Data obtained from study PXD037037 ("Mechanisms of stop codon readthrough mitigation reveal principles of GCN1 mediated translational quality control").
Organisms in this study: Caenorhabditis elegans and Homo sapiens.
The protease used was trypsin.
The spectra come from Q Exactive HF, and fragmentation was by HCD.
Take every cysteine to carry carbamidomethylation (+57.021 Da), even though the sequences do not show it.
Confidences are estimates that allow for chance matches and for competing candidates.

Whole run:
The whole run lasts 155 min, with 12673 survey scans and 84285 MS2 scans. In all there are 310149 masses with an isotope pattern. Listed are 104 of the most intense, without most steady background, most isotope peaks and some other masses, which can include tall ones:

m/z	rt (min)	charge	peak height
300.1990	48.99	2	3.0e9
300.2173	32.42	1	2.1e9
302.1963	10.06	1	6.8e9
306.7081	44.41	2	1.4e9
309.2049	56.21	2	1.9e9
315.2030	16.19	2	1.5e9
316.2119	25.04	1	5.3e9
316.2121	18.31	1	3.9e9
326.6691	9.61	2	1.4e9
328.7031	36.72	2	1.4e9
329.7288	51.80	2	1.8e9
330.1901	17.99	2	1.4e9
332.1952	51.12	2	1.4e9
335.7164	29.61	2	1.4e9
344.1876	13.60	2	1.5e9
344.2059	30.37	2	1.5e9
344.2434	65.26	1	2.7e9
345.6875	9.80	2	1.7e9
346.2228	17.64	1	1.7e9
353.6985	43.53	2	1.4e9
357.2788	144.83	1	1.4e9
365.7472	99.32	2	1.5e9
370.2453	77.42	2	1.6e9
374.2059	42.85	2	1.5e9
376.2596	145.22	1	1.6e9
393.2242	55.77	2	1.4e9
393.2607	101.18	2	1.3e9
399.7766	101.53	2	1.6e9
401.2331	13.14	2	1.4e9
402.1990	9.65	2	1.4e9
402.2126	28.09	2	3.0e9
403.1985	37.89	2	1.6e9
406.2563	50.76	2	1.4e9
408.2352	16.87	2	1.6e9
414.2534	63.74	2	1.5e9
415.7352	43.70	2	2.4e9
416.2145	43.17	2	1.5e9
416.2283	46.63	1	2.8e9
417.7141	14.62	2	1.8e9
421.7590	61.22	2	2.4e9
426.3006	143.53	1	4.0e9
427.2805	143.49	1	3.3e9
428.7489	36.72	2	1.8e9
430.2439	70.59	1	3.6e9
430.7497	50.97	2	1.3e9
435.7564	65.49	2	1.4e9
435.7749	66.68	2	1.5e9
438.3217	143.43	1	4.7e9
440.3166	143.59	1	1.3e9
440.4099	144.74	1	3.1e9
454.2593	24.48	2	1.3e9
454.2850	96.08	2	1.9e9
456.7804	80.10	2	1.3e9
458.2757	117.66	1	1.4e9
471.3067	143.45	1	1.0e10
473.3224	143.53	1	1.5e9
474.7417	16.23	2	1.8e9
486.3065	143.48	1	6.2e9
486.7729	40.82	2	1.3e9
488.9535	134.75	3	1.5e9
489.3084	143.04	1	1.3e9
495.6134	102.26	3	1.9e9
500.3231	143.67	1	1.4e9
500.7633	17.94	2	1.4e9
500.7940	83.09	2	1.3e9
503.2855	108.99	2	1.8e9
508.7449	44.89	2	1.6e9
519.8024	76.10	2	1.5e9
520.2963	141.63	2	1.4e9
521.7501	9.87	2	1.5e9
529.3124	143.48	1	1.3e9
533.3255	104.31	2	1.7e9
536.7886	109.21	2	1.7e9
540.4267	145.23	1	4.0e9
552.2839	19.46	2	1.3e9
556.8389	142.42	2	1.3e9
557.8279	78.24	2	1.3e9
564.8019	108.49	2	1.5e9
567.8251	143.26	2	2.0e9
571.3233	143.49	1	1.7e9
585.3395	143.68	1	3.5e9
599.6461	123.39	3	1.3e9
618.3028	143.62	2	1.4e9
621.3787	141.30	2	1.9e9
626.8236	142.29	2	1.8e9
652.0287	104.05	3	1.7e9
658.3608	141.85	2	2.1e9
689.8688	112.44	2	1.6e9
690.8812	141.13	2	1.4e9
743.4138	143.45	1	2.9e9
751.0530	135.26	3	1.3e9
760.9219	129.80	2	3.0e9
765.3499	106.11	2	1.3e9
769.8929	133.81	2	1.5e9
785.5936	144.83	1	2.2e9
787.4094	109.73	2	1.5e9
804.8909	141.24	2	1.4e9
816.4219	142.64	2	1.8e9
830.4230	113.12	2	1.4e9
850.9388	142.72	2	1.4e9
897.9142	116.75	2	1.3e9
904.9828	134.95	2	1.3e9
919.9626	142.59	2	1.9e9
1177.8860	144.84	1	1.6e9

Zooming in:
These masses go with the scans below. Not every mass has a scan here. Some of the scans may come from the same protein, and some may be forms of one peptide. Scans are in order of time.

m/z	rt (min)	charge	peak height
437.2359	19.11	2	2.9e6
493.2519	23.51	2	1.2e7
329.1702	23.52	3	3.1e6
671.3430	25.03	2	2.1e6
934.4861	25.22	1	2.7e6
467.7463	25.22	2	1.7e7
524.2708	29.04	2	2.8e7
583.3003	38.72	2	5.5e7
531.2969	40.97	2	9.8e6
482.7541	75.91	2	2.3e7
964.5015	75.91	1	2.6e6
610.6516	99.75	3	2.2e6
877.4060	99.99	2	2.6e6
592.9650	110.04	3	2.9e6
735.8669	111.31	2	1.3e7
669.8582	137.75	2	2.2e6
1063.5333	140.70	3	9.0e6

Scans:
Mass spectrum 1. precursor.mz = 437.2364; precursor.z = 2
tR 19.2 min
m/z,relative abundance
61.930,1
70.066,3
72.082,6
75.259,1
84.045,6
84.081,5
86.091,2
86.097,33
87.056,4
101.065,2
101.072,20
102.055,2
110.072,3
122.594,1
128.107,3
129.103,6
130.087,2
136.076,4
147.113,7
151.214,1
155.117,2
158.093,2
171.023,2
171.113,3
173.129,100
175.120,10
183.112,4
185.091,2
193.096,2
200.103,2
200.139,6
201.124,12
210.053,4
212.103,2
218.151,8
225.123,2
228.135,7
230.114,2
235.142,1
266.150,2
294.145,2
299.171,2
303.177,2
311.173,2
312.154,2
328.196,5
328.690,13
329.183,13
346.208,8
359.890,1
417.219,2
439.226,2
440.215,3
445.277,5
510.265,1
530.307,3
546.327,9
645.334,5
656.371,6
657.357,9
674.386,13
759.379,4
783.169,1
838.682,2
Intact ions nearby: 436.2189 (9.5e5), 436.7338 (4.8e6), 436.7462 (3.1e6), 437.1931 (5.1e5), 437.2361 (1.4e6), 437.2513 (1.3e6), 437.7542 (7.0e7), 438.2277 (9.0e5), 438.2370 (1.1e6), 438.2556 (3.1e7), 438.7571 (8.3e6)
Shortlist:
* LNDLNQR isolated at M+1 - highly likely, 95%
Identified fragments: imm Q-NH3 (84.045), imm L/I (86.097), imm N (87.056), imm Q (101.072), y1-NH3 (158.093), y1 (175.120), a2 (200.139), b2 (228.135), y2 (303.177), y3 (417.219), b4-NH3 (439.226), y4 (530.307), y5 (645.334), y6 (759.379)

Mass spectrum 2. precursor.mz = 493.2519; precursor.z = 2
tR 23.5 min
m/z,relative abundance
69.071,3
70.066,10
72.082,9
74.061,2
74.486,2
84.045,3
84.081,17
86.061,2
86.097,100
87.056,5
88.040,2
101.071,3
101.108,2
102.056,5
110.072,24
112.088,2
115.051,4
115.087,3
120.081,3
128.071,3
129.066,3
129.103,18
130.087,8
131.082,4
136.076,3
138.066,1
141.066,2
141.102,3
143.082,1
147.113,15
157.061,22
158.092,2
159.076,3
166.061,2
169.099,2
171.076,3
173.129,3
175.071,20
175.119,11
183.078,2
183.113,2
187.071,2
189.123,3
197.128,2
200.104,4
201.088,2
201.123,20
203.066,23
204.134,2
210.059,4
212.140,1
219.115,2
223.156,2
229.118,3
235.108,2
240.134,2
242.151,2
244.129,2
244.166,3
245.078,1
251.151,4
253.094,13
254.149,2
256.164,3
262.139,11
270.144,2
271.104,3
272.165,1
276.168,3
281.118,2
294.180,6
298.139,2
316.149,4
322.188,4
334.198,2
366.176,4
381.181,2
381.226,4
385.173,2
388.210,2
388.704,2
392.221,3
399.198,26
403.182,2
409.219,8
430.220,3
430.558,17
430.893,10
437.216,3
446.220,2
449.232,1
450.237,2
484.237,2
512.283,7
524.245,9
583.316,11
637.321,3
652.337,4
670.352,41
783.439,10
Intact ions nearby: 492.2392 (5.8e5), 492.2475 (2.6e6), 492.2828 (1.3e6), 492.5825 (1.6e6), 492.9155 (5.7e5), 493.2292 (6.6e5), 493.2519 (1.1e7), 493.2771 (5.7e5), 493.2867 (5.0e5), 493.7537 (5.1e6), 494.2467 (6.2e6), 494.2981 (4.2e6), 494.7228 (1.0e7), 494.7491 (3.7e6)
Shortlist:
* SDISALHDK - almost certain, 99%
Identified fragments: imm K-NH3 (84.081), imm L/I (86.097), imm D (88.040), imm K (101.108), imm H (110.072), y1-H2O (129.103), y1-NH3 (130.087), int(SA-CO) (131.082), int(SA-H2O) (141.066), y1 (147.113), int(SA) (159.076), int(IS-CO) (173.129), a2 (175.071), int(IS-H2O) (183.113), int(IS) (201.123), b2 (203.066), int(LH-CO) (223.156), int(DI) (229.118), y2-H2O (244.129), int(LH) (251.151), int(HD) (253.094), y2 (262.139), b3-H2O (298.139), b3 (316.149), int(ALH) (322.188), int(LHD) (366.176), b4-H2O (385.173), y7++ (392.221), y3 (399.198), b4 (403.182), int(SALH) (409.219), int(ALHD) (437.216), y4 (512.283), y5 (583.316), y6-H2O (652.337), y6 (670.352), y7 (783.439)

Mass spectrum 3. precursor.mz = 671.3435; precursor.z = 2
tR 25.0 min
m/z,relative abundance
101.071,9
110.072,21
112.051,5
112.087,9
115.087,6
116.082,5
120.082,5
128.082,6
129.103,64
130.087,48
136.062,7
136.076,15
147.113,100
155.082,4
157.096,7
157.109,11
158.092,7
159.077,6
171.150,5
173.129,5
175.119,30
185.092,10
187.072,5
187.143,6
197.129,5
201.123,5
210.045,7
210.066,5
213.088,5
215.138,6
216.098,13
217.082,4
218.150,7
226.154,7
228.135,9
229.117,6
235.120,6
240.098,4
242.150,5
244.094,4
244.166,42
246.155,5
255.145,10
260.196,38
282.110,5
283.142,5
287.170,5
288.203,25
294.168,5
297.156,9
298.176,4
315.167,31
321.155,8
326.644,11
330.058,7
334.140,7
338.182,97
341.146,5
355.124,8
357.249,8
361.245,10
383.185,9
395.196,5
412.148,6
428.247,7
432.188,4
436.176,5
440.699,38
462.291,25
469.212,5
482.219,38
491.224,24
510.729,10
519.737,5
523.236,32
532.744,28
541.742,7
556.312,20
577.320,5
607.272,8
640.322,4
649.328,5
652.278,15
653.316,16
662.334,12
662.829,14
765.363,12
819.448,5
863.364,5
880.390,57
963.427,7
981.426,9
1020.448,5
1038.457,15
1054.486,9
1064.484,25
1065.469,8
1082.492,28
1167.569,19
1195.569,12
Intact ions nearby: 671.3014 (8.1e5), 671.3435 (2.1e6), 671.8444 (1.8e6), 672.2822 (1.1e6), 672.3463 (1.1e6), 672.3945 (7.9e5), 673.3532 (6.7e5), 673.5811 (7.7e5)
Shortlist:
* RHNDELDTTIK - almost certain, 99%
Identified fragments: imm H (110.072), imm R-NH3 (112.087), y1-H2O (129.103), y1-NH3 (130.087), y1 (147.113), int(TI-CO) (187.143), int(TI-H2O) (197.129), int(LD-CO) (201.123), int(TI) (215.138), int(DT) (217.082), int(LD) (229.117), y2 (260.196), b2 (294.168), b5++ (326.644), y3 (361.245), b6++ (383.185), b7-NH3++ (432.188), b7++ (440.699), y4 (462.291), b8-H2O++ (482.219), b8++ (491.224), b4 (523.236), b9-H2O++ (532.744), b9++ (541.742), y5 (577.320), b5 (652.278), p-H2O++ (662.334), p-NH3++ (662.829), b6 (765.363), y7 (819.448), b7-NH3 (863.364), b7 (880.390), b8-H2O (963.427), b8 (981.426), a9 (1054.486), b9-H2O (1064.484), b9-NH3 (1065.469), b9 (1082.492), y10-H2O (1167.569), b10 (1195.569)

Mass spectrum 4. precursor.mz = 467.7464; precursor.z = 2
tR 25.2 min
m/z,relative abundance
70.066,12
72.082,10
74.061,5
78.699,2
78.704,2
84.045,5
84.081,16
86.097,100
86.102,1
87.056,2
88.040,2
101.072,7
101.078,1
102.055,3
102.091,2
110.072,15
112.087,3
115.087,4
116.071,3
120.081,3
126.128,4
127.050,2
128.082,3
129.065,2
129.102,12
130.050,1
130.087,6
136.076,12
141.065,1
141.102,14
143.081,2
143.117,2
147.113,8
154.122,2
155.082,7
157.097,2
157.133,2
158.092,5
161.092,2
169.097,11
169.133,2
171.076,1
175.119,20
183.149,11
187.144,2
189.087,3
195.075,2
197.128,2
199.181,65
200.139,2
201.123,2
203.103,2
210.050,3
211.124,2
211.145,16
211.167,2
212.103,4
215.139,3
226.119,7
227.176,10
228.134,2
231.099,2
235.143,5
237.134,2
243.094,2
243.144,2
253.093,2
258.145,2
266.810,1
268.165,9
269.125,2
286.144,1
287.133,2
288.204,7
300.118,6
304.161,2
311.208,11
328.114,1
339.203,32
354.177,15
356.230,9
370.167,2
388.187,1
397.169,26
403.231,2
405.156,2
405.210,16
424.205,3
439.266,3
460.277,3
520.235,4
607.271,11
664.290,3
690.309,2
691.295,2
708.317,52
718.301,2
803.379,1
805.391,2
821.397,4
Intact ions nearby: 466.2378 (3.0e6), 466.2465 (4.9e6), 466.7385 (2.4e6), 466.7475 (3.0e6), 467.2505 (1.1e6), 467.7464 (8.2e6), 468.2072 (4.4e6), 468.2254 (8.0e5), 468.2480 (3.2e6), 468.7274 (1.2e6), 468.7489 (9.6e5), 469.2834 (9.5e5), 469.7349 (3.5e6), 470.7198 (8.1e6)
Shortlist:
* LITSDTER - almost certain, 99%
Identified fragments: imm T (74.061), imm E-H2O (84.045), imm L/I (86.097), imm D (88.040), imm E (102.055), imm R-NH3 (112.087), y1-NH3 (158.092), int(TS-CO) (161.092), int(TS-H2O) (171.076), y1 (175.119), int(IT-CO) (187.144), int(TS) (189.087), int(IT-H2O) (197.128), a2 (199.181), int(TE-CO) (203.103), int(IT) (215.139), b2 (227.176), int(TE) (231.099), y2-NH3 (287.133), y2 (304.161), y3-NH3 (388.187), y3 (405.210), y4 (520.235), y5 (607.271), y6-H2O (690.309), y6-NH3 (691.295), y6 (708.317), y7-H2O (803.379), y7 (821.397)

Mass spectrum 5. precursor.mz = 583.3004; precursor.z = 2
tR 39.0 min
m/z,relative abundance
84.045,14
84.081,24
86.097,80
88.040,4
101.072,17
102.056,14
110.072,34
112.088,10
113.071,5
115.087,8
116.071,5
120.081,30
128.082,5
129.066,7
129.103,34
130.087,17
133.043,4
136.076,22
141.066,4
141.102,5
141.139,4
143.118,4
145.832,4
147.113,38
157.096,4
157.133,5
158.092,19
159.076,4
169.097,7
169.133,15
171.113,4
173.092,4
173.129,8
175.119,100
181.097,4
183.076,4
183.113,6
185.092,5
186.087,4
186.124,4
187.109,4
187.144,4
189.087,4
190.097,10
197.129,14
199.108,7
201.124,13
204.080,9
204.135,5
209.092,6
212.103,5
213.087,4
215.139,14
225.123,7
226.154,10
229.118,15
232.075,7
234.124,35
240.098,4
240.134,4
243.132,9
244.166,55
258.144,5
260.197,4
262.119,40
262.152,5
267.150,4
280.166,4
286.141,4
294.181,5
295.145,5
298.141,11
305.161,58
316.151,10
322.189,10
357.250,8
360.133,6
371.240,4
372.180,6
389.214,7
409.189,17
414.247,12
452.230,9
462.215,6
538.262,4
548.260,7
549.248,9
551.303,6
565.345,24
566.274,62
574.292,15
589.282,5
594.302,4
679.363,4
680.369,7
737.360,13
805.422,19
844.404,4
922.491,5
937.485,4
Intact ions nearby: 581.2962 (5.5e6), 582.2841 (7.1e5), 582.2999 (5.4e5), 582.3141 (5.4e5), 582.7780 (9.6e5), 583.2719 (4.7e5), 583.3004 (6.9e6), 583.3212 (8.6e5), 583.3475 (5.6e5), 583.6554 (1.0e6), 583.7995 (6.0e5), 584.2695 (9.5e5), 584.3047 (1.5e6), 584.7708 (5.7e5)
Shortlist:
* IN(deam)SLYGQNQK - about even, 60%
* something unlisted - about even, 40%
Identified fragments: imm Q-NH3 (84.045), imm K-NH3 (84.081), imm L/I (86.097), imm Q (101.072), y1-H2O (129.103), y1-NH3 (130.087), imm Y (136.076), y1 (147.113), a2 (201.124), b2 (229.118), y2-NH3 (258.144), b3-H2O (298.141), b3 (316.151), y3 (389.214), y5 (574.292), y6 (737.360), y8 (937.485)

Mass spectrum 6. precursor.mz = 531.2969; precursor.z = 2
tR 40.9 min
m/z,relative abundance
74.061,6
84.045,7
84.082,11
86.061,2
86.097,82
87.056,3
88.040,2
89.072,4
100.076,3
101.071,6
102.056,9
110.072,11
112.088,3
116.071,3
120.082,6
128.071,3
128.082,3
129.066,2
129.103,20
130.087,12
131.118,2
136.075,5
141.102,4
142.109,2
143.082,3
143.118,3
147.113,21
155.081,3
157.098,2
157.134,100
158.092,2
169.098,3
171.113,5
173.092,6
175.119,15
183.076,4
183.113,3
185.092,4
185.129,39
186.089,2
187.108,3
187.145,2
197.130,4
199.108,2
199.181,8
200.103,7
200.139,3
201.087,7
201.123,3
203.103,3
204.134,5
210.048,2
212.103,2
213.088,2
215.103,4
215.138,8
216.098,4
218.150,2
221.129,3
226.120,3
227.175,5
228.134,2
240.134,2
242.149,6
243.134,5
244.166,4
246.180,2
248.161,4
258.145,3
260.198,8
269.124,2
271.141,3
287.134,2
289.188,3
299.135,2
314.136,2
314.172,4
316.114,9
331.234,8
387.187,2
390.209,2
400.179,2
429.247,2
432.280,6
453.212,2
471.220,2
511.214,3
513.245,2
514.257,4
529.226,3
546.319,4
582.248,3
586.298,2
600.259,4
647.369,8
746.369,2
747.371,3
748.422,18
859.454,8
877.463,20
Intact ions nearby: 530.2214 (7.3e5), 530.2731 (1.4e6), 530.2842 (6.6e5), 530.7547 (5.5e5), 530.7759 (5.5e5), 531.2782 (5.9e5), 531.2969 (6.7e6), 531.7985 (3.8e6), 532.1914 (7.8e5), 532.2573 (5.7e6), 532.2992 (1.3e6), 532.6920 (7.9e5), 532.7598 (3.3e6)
Shortlist:
* ALETTNTALK - almost certain, 99%
Identified fragments: imm T (74.061), imm E-H2O (84.045), imm K-NH3 (84.082), imm L/I (86.097), imm N (87.056), imm E (102.056), y1-H2O (129.103), y1-NH3 (130.087), y1 (147.113), int(TA-H2O) (155.081), a2 (157.134), int(TA) (173.092), int(TT-H2O) (185.092), b2 (185.129), int(TT) (203.103), int(LE-CO) (215.138), int(TN) (216.098), int(LE) (243.134), y2 (260.198), int(NTA-H2O) (269.124), int(NTA) (287.134), b3 (314.172), y3 (331.234), y4 (432.280), y5 (546.319), y6 (647.369), y7 (748.422), y8-H2O (859.454), y8 (877.463)

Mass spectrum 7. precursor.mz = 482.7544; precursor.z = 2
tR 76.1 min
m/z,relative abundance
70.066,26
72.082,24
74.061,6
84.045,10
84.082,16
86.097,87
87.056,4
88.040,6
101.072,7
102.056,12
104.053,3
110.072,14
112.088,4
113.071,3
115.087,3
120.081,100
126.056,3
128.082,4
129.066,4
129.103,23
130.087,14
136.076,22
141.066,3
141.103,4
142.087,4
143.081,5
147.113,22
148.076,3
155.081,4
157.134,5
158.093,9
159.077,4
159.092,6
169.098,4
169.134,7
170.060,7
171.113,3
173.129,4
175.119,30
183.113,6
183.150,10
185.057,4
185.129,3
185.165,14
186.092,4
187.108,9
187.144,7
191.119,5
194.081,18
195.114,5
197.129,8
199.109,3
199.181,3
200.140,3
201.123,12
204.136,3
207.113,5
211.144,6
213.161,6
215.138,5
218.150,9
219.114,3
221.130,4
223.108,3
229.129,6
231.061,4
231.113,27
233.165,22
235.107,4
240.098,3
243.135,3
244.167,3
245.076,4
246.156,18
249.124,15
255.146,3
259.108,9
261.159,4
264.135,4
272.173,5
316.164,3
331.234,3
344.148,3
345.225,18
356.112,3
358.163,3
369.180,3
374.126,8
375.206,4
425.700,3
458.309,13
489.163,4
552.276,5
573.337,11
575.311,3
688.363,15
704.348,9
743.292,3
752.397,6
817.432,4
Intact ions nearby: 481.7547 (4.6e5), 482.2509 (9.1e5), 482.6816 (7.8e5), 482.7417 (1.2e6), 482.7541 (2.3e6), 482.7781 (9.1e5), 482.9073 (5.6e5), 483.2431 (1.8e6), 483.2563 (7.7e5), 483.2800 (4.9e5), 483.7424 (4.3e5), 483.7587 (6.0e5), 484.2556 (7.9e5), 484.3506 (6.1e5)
Shortlist:
* FLEDELAK - almost certain, 99%
Identified fragments: imm E-H2O (84.045), imm K-NH3 (84.082), imm L/I (86.097), imm D (88.040), imm E (102.056), imm F (120.081), y1-H2O (129.103), y1-NH3 (130.087), y1 (147.113), y2-H2O (200.140), y2-NH3 (201.123), y2 (218.150), a2 (233.165), b2 (261.159), y3 (331.234), int(LED) (358.163), y5 (575.311), y6 (704.348), y7 (817.432)

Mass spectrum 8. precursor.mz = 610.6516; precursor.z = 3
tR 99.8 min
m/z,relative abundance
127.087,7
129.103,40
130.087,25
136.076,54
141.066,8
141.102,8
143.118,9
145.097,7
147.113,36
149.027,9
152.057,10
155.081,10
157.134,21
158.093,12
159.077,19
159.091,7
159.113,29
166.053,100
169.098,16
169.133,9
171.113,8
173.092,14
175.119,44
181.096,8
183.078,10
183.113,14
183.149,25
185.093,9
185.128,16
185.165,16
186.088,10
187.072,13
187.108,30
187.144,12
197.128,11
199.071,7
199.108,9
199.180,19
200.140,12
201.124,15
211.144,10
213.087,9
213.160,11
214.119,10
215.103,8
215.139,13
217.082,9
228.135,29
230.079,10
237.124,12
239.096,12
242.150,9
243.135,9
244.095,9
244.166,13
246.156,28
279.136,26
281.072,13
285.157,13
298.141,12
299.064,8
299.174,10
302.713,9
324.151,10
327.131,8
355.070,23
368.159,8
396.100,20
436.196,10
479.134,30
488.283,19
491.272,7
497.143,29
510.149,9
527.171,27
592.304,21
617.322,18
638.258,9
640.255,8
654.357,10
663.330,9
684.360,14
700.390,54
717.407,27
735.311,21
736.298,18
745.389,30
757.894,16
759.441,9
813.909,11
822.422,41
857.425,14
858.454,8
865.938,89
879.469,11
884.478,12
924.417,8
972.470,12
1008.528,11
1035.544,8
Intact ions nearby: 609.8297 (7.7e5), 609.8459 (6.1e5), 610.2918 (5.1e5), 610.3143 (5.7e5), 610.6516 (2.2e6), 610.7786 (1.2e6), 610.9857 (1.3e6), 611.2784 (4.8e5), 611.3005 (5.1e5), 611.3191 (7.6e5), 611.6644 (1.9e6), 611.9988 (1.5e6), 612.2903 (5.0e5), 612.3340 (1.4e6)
Shortlist:
* VSEDSRLNALQELEAR - almost certain, 99%
Identified fragments: y1-NH3 (158.093), a2 (159.113), b2-H2O (169.098), y1 (175.119), b2 (187.108), y2 (246.156), b3-H2O (298.141), int(LNA) (299.174), y4 (488.283), y5 (617.322), b12-NH3++ (663.330), y12++ (700.390), y6 (745.389), y13++ (757.894), y14-NH3++ (813.909), y14++ (822.422), y15-NH3++ (857.425), y7 (858.454), y15++ (865.938), b9 (972.470)

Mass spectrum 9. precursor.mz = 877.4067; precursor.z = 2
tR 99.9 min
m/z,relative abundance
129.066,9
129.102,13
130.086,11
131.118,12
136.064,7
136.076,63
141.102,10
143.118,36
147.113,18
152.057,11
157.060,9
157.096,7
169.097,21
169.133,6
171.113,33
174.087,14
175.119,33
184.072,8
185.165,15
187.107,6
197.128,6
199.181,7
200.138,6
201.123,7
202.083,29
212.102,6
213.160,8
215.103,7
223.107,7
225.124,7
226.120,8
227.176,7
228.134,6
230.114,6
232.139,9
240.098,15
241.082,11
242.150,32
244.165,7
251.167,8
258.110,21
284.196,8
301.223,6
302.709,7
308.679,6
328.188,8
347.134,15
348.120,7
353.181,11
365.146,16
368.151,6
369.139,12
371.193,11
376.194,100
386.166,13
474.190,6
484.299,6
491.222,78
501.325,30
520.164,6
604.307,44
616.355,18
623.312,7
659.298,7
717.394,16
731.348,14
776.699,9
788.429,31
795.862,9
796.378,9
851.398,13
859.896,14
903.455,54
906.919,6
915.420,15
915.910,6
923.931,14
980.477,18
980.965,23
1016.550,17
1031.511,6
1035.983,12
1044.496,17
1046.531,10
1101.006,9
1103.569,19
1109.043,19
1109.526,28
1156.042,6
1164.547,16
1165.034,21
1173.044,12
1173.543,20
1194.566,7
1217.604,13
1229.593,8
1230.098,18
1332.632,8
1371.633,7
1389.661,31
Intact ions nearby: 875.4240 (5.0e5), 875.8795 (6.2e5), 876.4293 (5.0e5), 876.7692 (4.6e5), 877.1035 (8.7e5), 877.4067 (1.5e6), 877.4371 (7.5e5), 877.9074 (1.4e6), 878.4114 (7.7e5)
Shortlist:
* NSYGDNSIDAIIN(deam)GGSR - almost certain, 99%
Identified fragments: imm Y (136.076), a2 (174.087), y1 (175.119), b2-H2O (184.072), b2 (202.083), b3-H2O (347.134), b3-NH3 (348.120), b3 (365.146), y4 (376.194), y5-NH3 (474.190), y5 (491.222), b5-NH3 (520.164), y6 (604.307), y7 (717.394), y8 (788.429), y9 (903.455), y10 (1016.550), y11 (1103.569), y12 (1217.604), y13 (1332.632), y14 (1389.661)

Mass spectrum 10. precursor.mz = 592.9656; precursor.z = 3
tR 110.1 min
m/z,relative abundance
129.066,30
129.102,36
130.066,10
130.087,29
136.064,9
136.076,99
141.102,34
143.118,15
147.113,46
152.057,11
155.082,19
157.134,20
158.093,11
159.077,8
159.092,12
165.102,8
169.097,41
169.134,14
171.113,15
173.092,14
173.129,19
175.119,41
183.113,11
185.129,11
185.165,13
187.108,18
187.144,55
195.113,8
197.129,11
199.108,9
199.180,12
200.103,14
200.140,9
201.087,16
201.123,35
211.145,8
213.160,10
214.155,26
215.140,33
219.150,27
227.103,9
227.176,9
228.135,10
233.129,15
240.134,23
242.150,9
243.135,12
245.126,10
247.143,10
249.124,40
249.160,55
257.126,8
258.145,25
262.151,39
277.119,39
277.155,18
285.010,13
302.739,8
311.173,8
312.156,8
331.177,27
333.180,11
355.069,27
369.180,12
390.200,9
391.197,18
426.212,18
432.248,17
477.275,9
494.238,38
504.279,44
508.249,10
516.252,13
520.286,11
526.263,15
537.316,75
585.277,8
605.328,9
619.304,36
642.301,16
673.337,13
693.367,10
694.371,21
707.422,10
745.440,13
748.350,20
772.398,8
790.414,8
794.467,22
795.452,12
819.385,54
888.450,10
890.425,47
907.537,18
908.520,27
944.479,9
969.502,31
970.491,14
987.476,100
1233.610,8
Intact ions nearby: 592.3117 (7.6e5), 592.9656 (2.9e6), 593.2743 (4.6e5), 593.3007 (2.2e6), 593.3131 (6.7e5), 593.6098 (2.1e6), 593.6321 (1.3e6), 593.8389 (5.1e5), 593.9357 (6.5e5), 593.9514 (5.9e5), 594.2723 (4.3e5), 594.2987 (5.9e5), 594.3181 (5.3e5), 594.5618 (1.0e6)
Shortlist:
* GAAGSTVFVPAAEDIESR - almost certain, 99%
Identified fragments: b2 (129.066), y1-NH3 (158.093), y1 (175.119), b3 (200.103), int(PAA) (240.134), y2-NH3 (245.126), b4 (257.126), y2 (262.151), int(PAAE) (369.180), y3 (391.197), y9++ (494.238), y4 (504.279), b7-H2O (526.263), y5 (619.304), b8-H2O (673.337), y6 (748.350), b9-H2O (772.398), b9 (790.414), y7 (819.385), y8 (890.425), y9 (987.476), y11 (1233.610)

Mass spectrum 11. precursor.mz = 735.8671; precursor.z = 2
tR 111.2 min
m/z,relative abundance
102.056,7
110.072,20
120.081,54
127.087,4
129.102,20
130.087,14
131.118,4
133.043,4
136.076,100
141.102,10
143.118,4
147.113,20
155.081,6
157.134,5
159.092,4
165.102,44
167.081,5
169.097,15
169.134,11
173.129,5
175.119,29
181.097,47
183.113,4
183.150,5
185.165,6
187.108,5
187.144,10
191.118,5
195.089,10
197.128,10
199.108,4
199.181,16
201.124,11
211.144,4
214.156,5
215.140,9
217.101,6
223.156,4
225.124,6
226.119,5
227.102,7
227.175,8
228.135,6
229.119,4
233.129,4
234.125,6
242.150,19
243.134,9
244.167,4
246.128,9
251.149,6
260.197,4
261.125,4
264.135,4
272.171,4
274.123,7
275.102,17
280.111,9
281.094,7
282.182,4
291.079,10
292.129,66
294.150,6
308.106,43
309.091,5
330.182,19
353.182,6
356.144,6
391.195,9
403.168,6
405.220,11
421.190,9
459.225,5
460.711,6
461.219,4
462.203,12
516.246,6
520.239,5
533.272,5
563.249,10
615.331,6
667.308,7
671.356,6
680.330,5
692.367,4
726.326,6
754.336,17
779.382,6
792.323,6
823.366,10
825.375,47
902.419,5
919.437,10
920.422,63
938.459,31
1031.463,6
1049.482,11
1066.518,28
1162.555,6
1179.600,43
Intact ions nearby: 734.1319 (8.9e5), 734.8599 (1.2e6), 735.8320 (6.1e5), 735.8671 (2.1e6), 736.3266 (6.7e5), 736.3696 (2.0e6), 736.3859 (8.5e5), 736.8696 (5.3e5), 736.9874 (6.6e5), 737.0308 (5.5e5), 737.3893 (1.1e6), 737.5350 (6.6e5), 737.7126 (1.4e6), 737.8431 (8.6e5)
Shortlist:
* YQLQIASFESER - almost certain, 99%
Identified fragments: imm E (102.056), imm F (120.081), imm Y (136.076), y1 (175.119), a2 (264.135), b2-H2O (274.123), b2-NH3 (275.102), b2 (292.129), y3 (391.195), y8-NH3++ (461.219), b4-NH3 (516.246), y4 (520.239), b4 (533.272), y5 (667.308), y6 (754.336), y7 (825.375), y8 (938.459), y9-NH3 (1049.482), y9 (1066.518), y10 (1179.600)

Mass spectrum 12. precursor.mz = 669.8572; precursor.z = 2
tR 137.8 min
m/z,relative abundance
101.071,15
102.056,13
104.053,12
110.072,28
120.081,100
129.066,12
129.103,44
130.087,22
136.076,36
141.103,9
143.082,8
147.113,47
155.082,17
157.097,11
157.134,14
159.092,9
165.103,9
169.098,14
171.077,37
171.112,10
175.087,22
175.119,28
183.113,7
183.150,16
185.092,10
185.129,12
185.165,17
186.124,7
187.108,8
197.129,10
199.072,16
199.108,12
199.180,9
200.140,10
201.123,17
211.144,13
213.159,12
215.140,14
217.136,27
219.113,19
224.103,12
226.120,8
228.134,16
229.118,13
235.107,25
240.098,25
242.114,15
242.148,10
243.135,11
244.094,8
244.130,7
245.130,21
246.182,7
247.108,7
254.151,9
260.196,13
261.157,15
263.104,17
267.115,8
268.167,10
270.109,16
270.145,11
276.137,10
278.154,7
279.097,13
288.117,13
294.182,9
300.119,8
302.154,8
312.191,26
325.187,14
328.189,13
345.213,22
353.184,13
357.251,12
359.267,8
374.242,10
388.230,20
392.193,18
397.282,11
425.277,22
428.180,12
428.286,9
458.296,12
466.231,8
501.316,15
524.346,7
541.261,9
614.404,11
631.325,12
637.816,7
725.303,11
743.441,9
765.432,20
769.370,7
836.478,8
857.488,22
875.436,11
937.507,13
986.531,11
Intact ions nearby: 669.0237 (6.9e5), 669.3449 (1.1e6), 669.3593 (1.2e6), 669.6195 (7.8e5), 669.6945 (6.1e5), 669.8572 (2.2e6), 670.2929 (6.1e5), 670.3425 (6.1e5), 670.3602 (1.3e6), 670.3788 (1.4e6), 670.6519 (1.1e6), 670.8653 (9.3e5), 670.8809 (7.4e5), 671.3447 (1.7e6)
Shortlist:
* (pyro)-QQLENELLNVR - highly likely, 90%
Identified fragments: imm Q (101.071), imm E (102.056), y1 (175.119), b2 (240.098), a3 (325.187), b3 (353.184), y3 (388.230), y4 (501.316), y5 (614.404), b6 (725.303), y6 (743.441), y7 (857.488), y8 (986.531)

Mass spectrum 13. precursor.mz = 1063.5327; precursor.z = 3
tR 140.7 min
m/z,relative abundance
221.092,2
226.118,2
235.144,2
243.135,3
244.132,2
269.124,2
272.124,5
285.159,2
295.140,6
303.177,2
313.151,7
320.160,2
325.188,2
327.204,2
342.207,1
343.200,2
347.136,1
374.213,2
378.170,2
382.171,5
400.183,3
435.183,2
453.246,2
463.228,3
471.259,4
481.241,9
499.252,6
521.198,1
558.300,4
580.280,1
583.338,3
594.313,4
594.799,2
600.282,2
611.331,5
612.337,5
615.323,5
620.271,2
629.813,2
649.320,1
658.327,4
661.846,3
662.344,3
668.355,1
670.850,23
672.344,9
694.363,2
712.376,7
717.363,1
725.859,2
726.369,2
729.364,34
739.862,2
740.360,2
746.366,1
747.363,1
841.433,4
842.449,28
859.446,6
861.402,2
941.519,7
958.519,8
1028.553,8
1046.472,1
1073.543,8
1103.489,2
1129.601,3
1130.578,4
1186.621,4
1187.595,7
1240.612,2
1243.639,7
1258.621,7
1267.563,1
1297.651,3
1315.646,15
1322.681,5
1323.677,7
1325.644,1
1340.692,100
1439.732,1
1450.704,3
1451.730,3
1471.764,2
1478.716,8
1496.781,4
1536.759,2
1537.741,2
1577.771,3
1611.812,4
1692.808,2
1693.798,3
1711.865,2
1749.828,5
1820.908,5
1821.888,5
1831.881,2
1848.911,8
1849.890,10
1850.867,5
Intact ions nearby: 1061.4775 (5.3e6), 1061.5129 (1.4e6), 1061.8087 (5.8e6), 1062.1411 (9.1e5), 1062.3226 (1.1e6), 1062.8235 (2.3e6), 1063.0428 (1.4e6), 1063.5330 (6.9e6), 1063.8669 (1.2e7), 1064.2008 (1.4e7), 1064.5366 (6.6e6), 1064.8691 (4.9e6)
Shortlist:
* VINFHTFVDGGAGYVDGVPGGTSVIGGGPSAQR - almost certain, 99%
Identified fragments: int(GY) (221.092), int(GGGP) (269.124), int(VDG) (272.124), int(IGGG) (285.159), y2 (303.177), int(PGGT) (313.151), int(GYV) (320.160), b3 (327.204), y3 (374.213), int(PGGTS) (400.183), y10++ (471.259), int(PGGTSV) (499.252), y5 (558.300), a5 (583.338), b5-NH3 (594.313), b5 (611.331), y6 (615.323), b12++ (629.813), b13-H2O++ (649.320), b13++ (658.327), y15-H2O++ (661.846), y15-NH3++ (662.344), y15++ (670.850), y7 (672.344), b6-H2O (694.363), b6 (712.376), y8 (729.364), b14++ (739.862), b14++ isotope (740.360), b7-H2O (841.433), y9 (842.449), b7 (859.446), y10 (941.519), b8 (958.519), y11 (1028.553), b9 (1073.543), y12 (1129.601), b10 (1130.578), y13 (1186.621), b11 (1187.595), b12-H2O (1240.612), y14 (1243.639), b12 (1258.621), b13-H2O (1297.651), b13 (1315.646), y15-H2O (1322.681), y15-NH3 (1323.677), y15 (1340.692), b14 (1478.716), y17 (1496.781), y32-NH3++ (1536.759), b15 (1577.771), y18 (1611.812), b16 (1692.808), b16 isotope (1693.798), b17 (1749.828), a18 (1820.908), b18-NH3 (1831.881), b18 (1848.911)

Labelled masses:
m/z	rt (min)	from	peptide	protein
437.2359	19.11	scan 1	LNDLNQR isolated at M+1	lfi-1
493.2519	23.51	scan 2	SDISALHDK	lfi-1
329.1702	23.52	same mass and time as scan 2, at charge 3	SDISALHDK	lfi-1
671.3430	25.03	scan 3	RHNDELDTTIK	lfi-1
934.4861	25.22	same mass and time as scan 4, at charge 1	LITSDTER	lfi-1
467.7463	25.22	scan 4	LITSDTER	lfi-1
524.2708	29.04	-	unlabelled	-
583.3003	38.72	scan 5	IN(deam)SLYGQNQK (uncertain)	lfi-1, if the peptide is right
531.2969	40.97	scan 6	ALETTNTALK	lfi-1
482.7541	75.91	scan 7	FLEDELAK	lfi-1
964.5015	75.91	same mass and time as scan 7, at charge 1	FLEDELAK	lfi-1
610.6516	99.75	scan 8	VSEDSRLNALQELEAR	lfi-1
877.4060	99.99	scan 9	NSYGDNSIDAIIN(deam)GGSR	lfi-1
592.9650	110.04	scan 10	GAAGSTVFVPAAEDIESR	lfi-1
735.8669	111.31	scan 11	YQLQIASFESER	lfi-1
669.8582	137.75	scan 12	(pyro)-QQLENELLNVR	lfi-1
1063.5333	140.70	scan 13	VINFHTFVDGGAGYVDGVPGGTSVIGGGPSAQR	lfi-1

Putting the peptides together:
- Scans 1, 2, 3, 4, 6, 7, 8, 9, 10, 11, 12 and 13: 12 peptides of Rootletin-like coiled-coil domain-containing protein (lfi-1, A0A5E4LWV7). These scans cover residues 700-707, 908-918, 941-947, 1079-1096, 1219-1227, 1326-1335, 1506-1513, 1554-1569, 1618-1650, 1901-1912, 1993-2003 and 2256-2272 of its 2401 residues. Scan 5 may belong here too.